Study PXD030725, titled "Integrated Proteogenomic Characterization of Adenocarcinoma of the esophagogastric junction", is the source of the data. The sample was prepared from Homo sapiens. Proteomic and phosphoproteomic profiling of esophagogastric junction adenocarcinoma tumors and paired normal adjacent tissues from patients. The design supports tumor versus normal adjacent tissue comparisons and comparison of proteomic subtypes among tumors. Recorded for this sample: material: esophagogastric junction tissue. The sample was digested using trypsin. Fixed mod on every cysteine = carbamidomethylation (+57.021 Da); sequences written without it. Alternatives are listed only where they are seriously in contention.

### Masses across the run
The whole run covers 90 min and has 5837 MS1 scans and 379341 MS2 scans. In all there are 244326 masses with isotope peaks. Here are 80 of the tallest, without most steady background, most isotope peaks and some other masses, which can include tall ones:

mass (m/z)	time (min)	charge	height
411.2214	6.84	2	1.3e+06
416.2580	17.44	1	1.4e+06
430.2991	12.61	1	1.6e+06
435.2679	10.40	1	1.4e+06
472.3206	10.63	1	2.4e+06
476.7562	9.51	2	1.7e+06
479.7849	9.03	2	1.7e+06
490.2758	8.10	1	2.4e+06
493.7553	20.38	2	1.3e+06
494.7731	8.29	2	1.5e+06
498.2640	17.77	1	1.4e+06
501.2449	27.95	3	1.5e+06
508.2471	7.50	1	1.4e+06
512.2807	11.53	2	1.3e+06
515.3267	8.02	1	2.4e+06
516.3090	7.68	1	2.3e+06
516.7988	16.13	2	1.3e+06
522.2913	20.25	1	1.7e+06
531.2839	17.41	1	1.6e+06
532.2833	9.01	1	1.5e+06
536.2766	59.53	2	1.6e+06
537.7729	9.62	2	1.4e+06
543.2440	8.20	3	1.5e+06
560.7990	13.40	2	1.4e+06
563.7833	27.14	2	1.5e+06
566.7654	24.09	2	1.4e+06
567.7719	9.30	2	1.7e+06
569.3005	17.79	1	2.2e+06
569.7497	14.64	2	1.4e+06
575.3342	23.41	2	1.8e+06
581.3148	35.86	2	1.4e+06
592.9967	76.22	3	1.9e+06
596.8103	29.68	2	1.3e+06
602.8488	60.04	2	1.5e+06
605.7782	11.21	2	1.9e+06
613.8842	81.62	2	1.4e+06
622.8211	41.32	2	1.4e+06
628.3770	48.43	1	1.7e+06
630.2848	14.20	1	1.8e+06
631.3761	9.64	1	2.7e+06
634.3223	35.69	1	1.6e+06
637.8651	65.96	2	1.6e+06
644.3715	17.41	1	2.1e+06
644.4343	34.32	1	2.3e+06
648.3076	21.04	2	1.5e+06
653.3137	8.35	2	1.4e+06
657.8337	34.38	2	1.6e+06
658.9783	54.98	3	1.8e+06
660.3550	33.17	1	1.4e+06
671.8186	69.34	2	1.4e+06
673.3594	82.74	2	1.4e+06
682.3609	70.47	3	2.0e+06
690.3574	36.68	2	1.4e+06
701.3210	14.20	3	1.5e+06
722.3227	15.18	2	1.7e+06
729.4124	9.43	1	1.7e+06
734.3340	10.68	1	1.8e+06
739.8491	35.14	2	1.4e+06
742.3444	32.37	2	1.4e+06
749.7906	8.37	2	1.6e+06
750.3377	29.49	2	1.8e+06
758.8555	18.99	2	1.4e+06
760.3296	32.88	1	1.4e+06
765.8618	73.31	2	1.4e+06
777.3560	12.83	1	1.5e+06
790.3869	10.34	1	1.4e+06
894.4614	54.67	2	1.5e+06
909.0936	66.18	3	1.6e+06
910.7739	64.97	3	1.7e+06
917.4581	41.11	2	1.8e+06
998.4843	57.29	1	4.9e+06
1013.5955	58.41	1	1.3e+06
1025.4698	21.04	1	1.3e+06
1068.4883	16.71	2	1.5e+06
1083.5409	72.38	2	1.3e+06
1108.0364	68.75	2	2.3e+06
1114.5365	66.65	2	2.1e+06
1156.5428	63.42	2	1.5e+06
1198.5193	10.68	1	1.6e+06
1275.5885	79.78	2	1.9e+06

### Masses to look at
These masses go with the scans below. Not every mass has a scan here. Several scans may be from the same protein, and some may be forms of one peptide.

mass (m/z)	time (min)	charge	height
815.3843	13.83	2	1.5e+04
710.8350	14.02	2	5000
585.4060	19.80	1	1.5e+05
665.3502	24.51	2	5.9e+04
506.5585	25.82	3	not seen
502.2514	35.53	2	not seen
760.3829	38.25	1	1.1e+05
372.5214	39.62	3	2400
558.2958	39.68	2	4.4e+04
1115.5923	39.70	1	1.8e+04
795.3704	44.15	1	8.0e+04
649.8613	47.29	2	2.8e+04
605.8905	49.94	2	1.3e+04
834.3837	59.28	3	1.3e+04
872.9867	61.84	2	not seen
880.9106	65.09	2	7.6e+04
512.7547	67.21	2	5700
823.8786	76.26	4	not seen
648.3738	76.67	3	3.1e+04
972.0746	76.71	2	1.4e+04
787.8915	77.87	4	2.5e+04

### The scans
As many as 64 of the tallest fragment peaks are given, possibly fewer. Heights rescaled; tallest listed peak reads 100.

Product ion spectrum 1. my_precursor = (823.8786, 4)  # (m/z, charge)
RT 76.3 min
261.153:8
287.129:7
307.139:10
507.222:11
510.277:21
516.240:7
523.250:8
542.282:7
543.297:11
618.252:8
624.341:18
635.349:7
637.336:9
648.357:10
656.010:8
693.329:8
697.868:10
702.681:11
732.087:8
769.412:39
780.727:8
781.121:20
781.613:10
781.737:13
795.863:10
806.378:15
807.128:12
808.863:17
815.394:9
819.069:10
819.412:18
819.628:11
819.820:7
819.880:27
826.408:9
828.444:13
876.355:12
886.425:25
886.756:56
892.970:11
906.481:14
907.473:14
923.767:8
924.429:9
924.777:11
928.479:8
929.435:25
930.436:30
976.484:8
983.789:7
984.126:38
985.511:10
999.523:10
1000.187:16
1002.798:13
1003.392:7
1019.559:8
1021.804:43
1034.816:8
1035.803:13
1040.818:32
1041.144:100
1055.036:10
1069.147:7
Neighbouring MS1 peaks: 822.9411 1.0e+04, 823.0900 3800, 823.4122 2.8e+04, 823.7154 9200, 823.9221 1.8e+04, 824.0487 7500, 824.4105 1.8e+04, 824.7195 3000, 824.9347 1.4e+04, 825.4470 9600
Candidate: ATGGGYESDDAYHNAELFFLDIHNIHVMR
Estimated probability: 0.99
Could also be: none close
Assignments: 542.282 y4, 769.412 y6, 906.481 y7, 1019.559 y8, 510.277 y8 2+, 624.341 y10 2+, 697.868 y11 2+, 702.681 y17 3+, 780.727 y19 3+, 819.069 y20 3+, 886.425 y22 3+, 929.435 y23 3+, 983.789 y24 3+, 1002.798 y25 3+, 1021.804 y26 3+, 1040.818 y27 3+, 507.222 b6, 819.820 b16 2+, 876.355 b17 2+, 976.484 y16-NH3 2+, 618.252 b7-H2O, 819.628 prec-NH3 4+, 523.250 FFLD internal, 819.880 prec-NH3 4+ M+1, 886.756 y22 3+ M+1, 1041.144 y27 3+ M+1

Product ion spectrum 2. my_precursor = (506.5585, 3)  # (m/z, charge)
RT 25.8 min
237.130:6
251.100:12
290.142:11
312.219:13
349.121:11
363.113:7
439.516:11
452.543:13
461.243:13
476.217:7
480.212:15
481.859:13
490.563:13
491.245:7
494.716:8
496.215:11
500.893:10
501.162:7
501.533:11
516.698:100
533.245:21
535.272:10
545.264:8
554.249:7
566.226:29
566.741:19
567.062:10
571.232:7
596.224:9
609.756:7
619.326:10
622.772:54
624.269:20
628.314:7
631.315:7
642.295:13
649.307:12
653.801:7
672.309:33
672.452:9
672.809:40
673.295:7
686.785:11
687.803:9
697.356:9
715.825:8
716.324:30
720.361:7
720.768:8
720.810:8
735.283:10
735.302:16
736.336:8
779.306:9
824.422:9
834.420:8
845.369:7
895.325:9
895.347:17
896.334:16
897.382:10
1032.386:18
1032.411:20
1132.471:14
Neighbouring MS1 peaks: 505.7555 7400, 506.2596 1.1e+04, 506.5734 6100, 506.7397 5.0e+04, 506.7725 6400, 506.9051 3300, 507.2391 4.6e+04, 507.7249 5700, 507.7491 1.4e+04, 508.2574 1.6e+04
Candidate: SSVLVHCSDGWDR
Estimated probability: 0.99
Could also be: none close
Assignments: 290.142 y2, 476.217 y3, 533.245 y4, 735.302 y6, 895.347 y7, 1032.386 y8, 516.698 y8 2+, 566.226 y9 2+, 622.772 y10 2+, 672.309 y11 2+, 715.825 y12 2+, 500.893 prec-NH3 3+, 672.809 y11 2+ M+1

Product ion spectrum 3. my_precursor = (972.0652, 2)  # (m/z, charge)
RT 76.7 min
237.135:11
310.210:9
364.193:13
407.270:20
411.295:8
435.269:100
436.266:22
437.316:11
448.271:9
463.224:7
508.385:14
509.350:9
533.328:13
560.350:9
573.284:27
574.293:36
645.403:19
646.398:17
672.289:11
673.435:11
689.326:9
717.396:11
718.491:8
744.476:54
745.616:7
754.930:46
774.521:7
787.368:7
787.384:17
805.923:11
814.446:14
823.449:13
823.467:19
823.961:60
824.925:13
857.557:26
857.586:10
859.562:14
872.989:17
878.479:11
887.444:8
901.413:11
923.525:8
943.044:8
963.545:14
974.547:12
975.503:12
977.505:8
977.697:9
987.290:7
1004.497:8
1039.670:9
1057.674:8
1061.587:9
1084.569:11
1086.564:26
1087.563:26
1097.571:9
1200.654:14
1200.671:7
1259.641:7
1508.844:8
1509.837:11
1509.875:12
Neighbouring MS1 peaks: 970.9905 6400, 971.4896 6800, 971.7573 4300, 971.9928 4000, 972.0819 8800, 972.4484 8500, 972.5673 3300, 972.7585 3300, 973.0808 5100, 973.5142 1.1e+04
Candidate: VVVHPLVLLSVVDHFNR
Estimated probability: 0.99
Could also be: none close
Assignments: 573.284 y4, 787.384 y6, 1086.564 y9, 1508.844 y13, 754.930 y13 2+, 823.467 y14 2+, 872.989 y15 2+, 435.269 b4, 645.403 b6, 744.476 b7, 857.557 b8, 1057.674 b10, 814.446 y14-H2O 2+, 1039.670 b10-H2O, 963.545 prec-NH3 2+, 310.210 PLV internal, 1087.563 y9 M+1, 1509.837 y13 M+1

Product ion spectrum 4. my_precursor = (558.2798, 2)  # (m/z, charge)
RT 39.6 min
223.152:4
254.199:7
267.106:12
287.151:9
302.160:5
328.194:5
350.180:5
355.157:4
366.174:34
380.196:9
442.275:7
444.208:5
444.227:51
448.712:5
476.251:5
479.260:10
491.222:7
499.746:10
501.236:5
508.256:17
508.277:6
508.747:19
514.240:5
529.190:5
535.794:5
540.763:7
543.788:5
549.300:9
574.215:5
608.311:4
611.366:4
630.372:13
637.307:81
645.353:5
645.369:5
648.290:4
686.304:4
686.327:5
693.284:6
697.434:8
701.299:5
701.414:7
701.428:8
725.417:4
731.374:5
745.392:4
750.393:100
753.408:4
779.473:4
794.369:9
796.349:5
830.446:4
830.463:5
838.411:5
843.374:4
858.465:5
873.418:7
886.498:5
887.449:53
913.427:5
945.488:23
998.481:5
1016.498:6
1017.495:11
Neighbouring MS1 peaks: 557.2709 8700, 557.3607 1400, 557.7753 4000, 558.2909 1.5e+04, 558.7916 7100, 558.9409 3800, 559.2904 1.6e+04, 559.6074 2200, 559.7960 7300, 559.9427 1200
Candidate: VEHIEWFR
Estimated probability: 0.99
Could also be: none close
Assignments: 637.307 y4, 750.393 y5, 887.449 y6, 444.227 y6 2+, 1016.498 y7, 508.747 y7 2+, 366.174 b3, 479.260 b4, 608.311 b5, 794.369 b6, 998.481 y7-H2O, 499.746 y7-H2O 2+, 267.106 EH internal

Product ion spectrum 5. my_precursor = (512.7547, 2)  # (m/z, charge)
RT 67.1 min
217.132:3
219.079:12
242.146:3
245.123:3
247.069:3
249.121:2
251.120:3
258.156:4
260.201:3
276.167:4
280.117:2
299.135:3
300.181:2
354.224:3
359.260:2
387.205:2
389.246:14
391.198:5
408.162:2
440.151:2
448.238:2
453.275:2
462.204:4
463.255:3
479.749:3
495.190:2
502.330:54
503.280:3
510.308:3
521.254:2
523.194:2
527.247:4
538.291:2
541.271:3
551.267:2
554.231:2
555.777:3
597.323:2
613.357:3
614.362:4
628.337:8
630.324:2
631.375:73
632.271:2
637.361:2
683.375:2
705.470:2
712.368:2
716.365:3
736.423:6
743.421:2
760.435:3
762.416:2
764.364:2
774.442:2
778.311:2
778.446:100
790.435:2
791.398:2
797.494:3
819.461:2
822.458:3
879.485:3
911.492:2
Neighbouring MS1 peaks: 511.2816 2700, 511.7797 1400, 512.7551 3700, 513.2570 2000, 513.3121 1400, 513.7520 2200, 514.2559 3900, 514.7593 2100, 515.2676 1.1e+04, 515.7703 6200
Candidate: DMFEILTR
Estimated probability: 0.99
Could also be: none close
Assignments: 276.167 y2, 389.246 y3, 502.330 y4, 631.375 y5, 778.446 y6, 523.194 b4, 258.156 y2-H2O, 613.357 y5-H2O, 614.362 y5-NH3, 760.435 y6-H2O, 219.079 a2, 495.190 a4

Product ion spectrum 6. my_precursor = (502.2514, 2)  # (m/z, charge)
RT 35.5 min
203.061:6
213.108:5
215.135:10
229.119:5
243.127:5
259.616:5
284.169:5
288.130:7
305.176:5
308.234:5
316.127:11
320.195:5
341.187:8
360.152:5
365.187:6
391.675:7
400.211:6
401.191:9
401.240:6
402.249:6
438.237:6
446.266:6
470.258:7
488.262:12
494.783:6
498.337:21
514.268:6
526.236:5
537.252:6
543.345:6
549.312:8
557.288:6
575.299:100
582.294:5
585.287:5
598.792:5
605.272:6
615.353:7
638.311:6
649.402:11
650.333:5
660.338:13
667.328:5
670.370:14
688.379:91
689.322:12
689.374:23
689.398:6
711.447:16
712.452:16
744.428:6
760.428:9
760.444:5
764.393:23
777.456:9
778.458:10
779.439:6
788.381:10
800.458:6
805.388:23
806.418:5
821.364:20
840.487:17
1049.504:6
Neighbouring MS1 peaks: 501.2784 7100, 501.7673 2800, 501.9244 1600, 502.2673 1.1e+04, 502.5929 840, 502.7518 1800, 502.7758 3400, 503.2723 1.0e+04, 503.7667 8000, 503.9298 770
Candidate: EWISFGHK
Estimated probability: 0.50
Could also be: EWLSFGHK (confidence 0.50)
Assignments, taking the likeliest candidate: 284.169 y2, 341.187 y3, 488.262 y4, 575.299 y5, 688.379 y6, 316.127 b2, 557.288 y5-H2O, 670.370 y6-H2O, 288.130 a2

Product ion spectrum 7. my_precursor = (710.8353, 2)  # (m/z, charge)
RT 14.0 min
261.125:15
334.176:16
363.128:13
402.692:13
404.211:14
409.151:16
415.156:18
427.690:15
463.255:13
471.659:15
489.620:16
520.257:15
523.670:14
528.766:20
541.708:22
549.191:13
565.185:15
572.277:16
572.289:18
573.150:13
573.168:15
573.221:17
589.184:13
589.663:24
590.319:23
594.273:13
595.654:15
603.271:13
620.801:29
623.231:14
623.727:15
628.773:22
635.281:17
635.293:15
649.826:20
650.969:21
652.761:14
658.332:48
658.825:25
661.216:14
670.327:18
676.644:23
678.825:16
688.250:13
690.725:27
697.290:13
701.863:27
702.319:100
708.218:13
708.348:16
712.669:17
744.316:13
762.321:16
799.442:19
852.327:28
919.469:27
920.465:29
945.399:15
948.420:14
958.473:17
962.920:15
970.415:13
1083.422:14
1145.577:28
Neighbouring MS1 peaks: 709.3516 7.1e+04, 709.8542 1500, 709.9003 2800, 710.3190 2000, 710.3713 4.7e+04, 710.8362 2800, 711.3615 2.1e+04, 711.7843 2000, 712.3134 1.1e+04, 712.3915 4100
Candidate: YNSHSLENESIK
Estimated probability: 0.99
Could also be: none close
Assignments: 590.319 y5, 919.469 y8, 528.766 y9 2+, 572.289 y10 2+, 702.319 b6, 945.399 b8, 520.257 y9-NH3 2+, 620.801 y11-NH3 2+, 628.773 b11-H2O 2+, 920.465 y8 M+1

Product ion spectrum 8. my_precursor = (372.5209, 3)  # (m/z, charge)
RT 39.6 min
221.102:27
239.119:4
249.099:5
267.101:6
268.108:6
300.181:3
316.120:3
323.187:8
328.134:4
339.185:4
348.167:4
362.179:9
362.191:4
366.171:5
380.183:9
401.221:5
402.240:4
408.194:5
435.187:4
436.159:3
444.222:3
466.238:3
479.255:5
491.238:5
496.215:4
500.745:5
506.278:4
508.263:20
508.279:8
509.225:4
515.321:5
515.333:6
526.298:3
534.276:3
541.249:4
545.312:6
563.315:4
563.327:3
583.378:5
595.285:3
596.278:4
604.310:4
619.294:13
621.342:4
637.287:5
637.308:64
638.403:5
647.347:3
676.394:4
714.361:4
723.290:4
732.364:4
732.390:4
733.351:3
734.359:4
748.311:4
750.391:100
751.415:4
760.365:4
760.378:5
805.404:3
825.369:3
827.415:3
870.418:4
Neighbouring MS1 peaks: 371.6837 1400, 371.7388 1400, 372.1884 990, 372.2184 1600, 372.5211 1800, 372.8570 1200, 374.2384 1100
Same neutral mass as scan 4, at another charge and at about the same time. The peaks in common include scan 4's b3, b4, y4, y5 and y6 2+.
Candidate: VEHIEWFR
Estimated probability: 0.98
Could also be: none close
Assignments: 508.263 y3, 637.308 y4, 750.391 y5, 444.222 y6 2+, 366.171 b3, 479.255 b4, 491.238 y3-NH3, 619.294 y4-H2O, 732.390 y5-H2O, 733.351 y5-NH3, 870.418 y6-NH3, 348.167 b3-H2O

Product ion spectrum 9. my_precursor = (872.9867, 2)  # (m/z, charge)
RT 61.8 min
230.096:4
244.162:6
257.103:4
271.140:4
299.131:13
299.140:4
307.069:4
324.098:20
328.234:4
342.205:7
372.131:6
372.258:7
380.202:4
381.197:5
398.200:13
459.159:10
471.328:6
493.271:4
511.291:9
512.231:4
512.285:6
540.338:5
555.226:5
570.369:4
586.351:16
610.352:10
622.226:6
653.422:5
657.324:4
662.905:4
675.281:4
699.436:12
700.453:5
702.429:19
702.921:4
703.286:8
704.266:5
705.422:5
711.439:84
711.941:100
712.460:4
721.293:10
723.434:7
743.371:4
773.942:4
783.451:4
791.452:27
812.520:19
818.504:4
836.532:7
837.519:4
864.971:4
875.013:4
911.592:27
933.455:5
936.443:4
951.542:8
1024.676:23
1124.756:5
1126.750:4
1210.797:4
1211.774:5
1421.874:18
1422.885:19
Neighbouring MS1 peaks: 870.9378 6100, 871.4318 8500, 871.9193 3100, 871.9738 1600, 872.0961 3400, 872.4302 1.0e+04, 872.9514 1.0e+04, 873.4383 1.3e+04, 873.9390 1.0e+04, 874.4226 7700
Candidate: YCPNSVLVIIDVKPK
Estimated probability: 0.99
Could also be: none close
Assignments: 244.162 y2, 372.258 y3, 471.328 y4, 586.351 y5, 699.436 y6, 812.520 y7, 911.592 y8, 1024.676 y9, 1210.797 y11, 662.905 y12 2+, 1421.874 y13, 711.439 y13 2+, 791.452 y14 2+, 324.098 b2, 622.226 b5, 721.293 b6, 933.455 b8, 702.429 y13-H2O 2+, 702.921 y13-NH3 2+, 703.286 b6-H2O, 704.266 b6-NH3, 299.131 PNS internal, 372.131 CPN internal, 398.200 PNSV internal, 610.352 PNSVLV internal, 711.941 y13 2+ M+1, 1422.885 y13 M+1

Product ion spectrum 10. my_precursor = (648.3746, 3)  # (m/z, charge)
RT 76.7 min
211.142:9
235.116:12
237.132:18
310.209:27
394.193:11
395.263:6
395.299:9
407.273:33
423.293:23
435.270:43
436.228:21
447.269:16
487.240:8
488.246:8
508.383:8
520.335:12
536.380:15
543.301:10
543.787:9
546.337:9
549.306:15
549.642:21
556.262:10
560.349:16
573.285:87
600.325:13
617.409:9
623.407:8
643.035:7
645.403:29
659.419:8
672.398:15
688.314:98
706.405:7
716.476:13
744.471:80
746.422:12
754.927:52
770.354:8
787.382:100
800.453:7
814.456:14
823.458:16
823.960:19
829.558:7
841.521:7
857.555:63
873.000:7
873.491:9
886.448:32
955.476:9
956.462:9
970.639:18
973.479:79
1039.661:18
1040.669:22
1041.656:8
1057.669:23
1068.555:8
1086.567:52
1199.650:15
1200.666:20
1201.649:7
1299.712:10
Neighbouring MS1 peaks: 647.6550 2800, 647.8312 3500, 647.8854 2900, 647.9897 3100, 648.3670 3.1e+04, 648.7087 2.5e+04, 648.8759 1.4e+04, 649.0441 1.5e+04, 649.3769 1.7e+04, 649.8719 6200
The same neutral mass as scan 3, in a different charge state and at about the same time. Shared peaks include that scan's b8, b10, y4, y6, y9, y13 2+, y14 2+ and y15 2+.
Candidate: VVVHPLVLLSVVDHFNR
Estimated probability: 0.99
Could also be: none close
Assignments: 436.228 y3, 573.285 y4, 688.314 y5, 787.382 y6, 394.193 y6 2+, 886.448 y7, 973.479 y8, 487.240 y8 2+, 1086.567 y9, 543.787 y9 2+, 1199.650 y10, 600.325 y10 2+, 706.405 y12 2+, 754.927 y13 2+, 823.458 y14 2+, 549.306 y14 3+, 873.000 y15 2+, 435.270 b4, 645.403 b6, 744.471 b7, 857.555 b8, 970.639 b9, 1057.669 b10, 556.262 y4-NH3, 770.354 y6-NH3, 955.476 y8-H2O, 956.462 y8-NH3, 1068.555 y9-H2O, 746.422 y13-NH3 2+, 814.456 y14-H2O 2+, 1039.661 b10-H2O, 520.335 b10-H2O 2+, 407.273 a4, 617.409 a6, 716.476 a7, 829.558 a8, 211.142 PL internal, 235.116 HP internal, 237.132 VH internal, 310.209 PLV internal, 423.293 PLVL internal, 447.269 VHPL internal, 536.380 PLVLL internal, 623.407 PLVLLS internal, 549.642 y14 3+ M+1, 823.960 y14 2+ M+1, 1040.669 b10-H2O M+1

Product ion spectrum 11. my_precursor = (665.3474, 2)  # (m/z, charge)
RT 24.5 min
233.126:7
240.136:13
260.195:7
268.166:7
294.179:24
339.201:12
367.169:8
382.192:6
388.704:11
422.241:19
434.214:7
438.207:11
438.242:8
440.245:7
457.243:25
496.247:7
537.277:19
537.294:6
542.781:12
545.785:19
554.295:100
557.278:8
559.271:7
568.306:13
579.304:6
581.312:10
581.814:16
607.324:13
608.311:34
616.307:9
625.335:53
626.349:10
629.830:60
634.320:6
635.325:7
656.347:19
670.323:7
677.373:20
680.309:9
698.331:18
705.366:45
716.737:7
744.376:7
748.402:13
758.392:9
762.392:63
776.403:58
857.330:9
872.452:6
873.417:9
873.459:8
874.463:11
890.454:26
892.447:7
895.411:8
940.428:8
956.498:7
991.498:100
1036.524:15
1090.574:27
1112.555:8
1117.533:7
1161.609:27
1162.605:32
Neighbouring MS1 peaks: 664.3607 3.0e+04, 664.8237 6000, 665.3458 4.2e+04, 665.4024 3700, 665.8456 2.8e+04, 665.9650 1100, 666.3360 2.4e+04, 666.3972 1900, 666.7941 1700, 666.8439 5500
Candidate: unassigned

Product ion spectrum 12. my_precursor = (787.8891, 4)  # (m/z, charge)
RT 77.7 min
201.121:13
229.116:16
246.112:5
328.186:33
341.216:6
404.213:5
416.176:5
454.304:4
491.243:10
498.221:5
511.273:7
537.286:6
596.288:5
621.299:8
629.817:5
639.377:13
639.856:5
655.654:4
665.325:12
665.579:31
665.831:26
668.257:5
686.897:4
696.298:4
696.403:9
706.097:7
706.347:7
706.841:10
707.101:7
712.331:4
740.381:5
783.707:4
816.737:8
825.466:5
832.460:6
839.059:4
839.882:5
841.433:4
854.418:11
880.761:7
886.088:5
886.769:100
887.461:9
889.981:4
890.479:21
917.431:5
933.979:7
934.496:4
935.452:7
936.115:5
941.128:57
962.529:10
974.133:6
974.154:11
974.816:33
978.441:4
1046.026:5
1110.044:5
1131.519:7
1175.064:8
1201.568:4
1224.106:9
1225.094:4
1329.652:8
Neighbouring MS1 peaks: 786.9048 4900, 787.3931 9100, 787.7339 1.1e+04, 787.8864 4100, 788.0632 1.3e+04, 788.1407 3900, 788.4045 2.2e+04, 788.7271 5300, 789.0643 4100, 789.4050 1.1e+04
Candidate: DIVYPNVEESHWLSSLESTHWLEHIK
Estimated probability: 0.90
Could also be: none close
Assignments: 639.377 y5, 825.466 y6, 962.529 y7, 740.381 y12 2+, 1110.044 y18 2+, 1224.106 y20 2+, 854.418 y21 3+, 1329.652 y22 2+, 886.769 y22 3+, 941.128 y23 3+, 706.097 y23 4+, 974.154 y24 3+, 229.116 b2, 328.186 b3, 491.243 b4, 935.452 b16 2+, 201.121 a2, 706.347 y23 4+ M+1

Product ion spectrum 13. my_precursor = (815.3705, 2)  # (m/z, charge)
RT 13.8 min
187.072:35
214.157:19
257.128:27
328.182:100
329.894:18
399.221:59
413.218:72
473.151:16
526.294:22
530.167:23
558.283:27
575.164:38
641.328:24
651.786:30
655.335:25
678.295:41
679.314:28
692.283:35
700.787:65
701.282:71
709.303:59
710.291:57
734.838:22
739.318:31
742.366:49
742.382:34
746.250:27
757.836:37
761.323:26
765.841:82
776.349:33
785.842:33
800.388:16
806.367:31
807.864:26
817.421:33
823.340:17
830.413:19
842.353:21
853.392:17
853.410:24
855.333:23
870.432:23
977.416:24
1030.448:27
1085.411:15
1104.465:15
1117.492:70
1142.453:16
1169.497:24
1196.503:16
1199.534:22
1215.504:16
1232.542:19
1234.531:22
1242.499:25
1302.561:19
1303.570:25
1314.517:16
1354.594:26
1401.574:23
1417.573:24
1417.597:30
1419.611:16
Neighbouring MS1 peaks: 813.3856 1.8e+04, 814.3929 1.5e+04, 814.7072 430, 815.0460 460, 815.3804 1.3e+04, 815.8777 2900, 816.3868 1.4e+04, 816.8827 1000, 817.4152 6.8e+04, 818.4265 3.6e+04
Candidate: VLDANSCQSELHEK
Estimated probability: 0.99
Could also be: none close
Assignments: 413.218 y3, 526.294 y4, 655.335 y5, 742.366 y6, 870.432 y7, 1030.448 y8, 1117.492 y9, 1302.561 y11, 651.786 y11 2+, 1417.597 y12, 709.303 y12 2+, 765.841 y13 2+, 328.182 b3, 399.221 b4, 1104.465 b10, 1354.594 b12, 853.410 y7-NH3, 700.787 y12-NH3 2+, 1199.534 b11-H2O, 806.367 prec-H2O 2+, 187.072 DA internal, 1303.570 y11 M+1

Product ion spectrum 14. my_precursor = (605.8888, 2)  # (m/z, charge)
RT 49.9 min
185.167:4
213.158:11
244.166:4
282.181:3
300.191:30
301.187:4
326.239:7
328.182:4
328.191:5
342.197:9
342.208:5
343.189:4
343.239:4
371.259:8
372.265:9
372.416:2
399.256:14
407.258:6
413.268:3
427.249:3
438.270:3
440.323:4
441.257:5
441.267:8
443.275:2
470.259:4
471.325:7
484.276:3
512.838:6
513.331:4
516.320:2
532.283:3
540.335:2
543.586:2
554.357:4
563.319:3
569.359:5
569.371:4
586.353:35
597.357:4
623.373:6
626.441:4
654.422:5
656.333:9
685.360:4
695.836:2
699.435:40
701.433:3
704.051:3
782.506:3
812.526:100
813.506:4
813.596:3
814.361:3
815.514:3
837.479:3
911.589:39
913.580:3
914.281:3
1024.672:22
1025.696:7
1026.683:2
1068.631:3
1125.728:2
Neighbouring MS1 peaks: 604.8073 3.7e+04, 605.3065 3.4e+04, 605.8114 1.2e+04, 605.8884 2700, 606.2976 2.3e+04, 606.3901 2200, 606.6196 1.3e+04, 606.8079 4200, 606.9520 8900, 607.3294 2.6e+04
Compared with scan 9, this peptide measures about 534.20 Da lighter. Recurring here: scan 9's y2, y3, y4, y5, y6, y7, y8 and y9. Moved by the same mass: scan 9's b8 to 399.256 (b4 here).
Candidate: SVLVIIDVKPK
Estimated probability: 0.99
Could also be: none close
Assignments: 244.166 y2, 372.265 y3, 471.325 y4, 586.353 y5, 699.435 y6, 812.526 y7, 911.589 y8, 1024.672 y9, 512.838 y9 2+, 300.191 b3, 399.256 b4, 282.181 b3-H2O, 213.158 VL internal, 328.182 IDV internal, 441.267 VIID internal

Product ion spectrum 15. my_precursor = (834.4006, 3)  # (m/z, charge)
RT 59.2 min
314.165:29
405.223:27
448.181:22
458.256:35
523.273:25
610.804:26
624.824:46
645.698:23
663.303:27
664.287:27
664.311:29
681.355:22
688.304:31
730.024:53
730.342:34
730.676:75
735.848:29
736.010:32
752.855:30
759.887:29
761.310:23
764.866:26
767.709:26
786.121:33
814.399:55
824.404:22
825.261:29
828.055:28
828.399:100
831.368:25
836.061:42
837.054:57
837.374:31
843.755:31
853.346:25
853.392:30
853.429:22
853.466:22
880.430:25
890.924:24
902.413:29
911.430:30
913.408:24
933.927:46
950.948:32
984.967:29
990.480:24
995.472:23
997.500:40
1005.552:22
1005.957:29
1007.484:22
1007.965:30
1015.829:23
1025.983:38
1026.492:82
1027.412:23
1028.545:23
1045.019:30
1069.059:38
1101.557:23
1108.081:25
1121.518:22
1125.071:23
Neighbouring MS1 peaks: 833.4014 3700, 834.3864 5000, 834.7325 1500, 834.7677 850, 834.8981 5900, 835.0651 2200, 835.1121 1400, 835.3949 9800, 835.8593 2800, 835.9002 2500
Candidate: EAIHALSSSEDGGHIFCTLESLK
Estimated probability: 0.90
Could also be: none close
Assignments: 997.500 y8, 681.355 y12 2+, 933.927 y17 2+, 990.480 y18 2+, 1025.983 y19 2+, 767.709 y21 3+, 314.165 b3, 752.855 b15 2+, 1121.518 b21 2+, 458.256 y4-H2O, 730.342 y13-NH3 2+, 1007.484 b10-H2O, 828.399 prec-H2O 3+, 1026.492 y19 2+ M+1

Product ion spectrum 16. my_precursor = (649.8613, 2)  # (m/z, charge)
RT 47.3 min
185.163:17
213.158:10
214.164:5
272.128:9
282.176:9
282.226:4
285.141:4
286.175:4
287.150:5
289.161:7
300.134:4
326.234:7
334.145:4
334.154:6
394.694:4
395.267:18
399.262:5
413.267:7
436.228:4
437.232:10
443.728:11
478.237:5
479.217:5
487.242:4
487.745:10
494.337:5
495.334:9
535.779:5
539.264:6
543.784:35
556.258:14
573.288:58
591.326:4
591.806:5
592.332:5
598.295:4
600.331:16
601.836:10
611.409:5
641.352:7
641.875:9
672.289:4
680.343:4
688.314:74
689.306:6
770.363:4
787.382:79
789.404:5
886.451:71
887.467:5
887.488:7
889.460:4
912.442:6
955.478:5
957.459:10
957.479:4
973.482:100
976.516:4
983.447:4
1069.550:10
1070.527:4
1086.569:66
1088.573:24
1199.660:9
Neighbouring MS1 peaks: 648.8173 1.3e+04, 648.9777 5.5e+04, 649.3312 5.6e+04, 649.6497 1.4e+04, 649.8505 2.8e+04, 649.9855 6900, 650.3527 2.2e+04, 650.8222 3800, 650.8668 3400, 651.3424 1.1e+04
Relative to scan 10, this peptide measures about 644.39 Da lighter. Recurring here: scan 10's y6, y7, y8, y8 2+, y9, y9 2+, y10 and y10 2+. Moved by the same mass: scan 10's b8 to 213.158 (b2 here).
Candidate: VLLSVVDHFNR
Estimated probability: 0.99
Could also be: none close
Assignments: 289.161 y2, 436.228 y3, 573.288 y4, 688.314 y5, 787.382 y6, 886.451 y7, 443.728 y7 2+, 973.482 y8, 487.242 y8 2+, 1086.569 y9, 543.784 y9 2+, 1199.660 y10, 600.331 y10 2+, 213.158 b2, 611.409 b6, 556.258 y4-NH3, 770.363 y6-NH3, 955.478 y8-H2O, 478.237 y8-H2O 2+, 1069.550 y9-NH3, 591.326 y10-H2O 2+, 591.806 y10-NH3 2+, 395.267 b4-H2O, 494.337 b5-H2O, 185.163 a2, 641.352 prec-NH3 2+, 286.175 SVV internal, 399.262 LSVV internal

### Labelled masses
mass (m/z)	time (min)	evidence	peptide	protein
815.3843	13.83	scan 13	VLDANSCQSELHEK	MARK2
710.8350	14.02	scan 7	YNSHSLENESIK	MTM1
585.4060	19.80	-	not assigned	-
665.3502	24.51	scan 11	not assigned	-
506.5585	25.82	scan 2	SSVLVHCSDGWDR	MTM1
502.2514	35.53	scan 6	EWISFGHK (I or L uncertain)	MTM1 (or a close relative)
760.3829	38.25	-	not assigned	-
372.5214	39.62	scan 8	VEHIEWFR	MRPS31
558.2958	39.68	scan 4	VEHIEWFR	MRPS31
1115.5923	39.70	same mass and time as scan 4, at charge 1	VEHIEWFR	MRPS31
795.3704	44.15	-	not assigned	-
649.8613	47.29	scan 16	VLLSVVDHFNR	PSMD7
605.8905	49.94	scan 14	SVLVIIDVKPK	PSMD7
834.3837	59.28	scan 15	EAIHALSSSEDGGHIFCTLESLK	TELO2
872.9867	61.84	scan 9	YCPNSVLVIIDVKPK	PSMD7
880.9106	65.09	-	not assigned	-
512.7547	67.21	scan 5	DMFEILTR	MTM1
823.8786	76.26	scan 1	ATGGGYESDDAYHNAELFFLDIHNIHVMR	MTM1
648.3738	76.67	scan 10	VVVHPLVLLSVVDHFNR	PSMD7
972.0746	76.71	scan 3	VVVHPLVLLSVVDHFNR	PSMD7
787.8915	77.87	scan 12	DIVYPNVEESHWLSSLESTHWLEHIK	MTM1

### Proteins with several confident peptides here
- Scans 1, 2, 5, 6, 7 and 12: 6 peptides of Myotubularin (MTM1, Q13496). These scans cover residues 9-20, 132-139, 290-318, 326-351, 369-381 and 410-417 of its 603 residues. 1 of the peptides could also come from a close relative.
- Scans 3, 9, 10, 14 and 16: 4 peptides of 26S proteasome non-ATPase regulatory subunit 7 (PSMD7, P51665). These scans cover residues 9-25 and 115-129 of its 324 residues.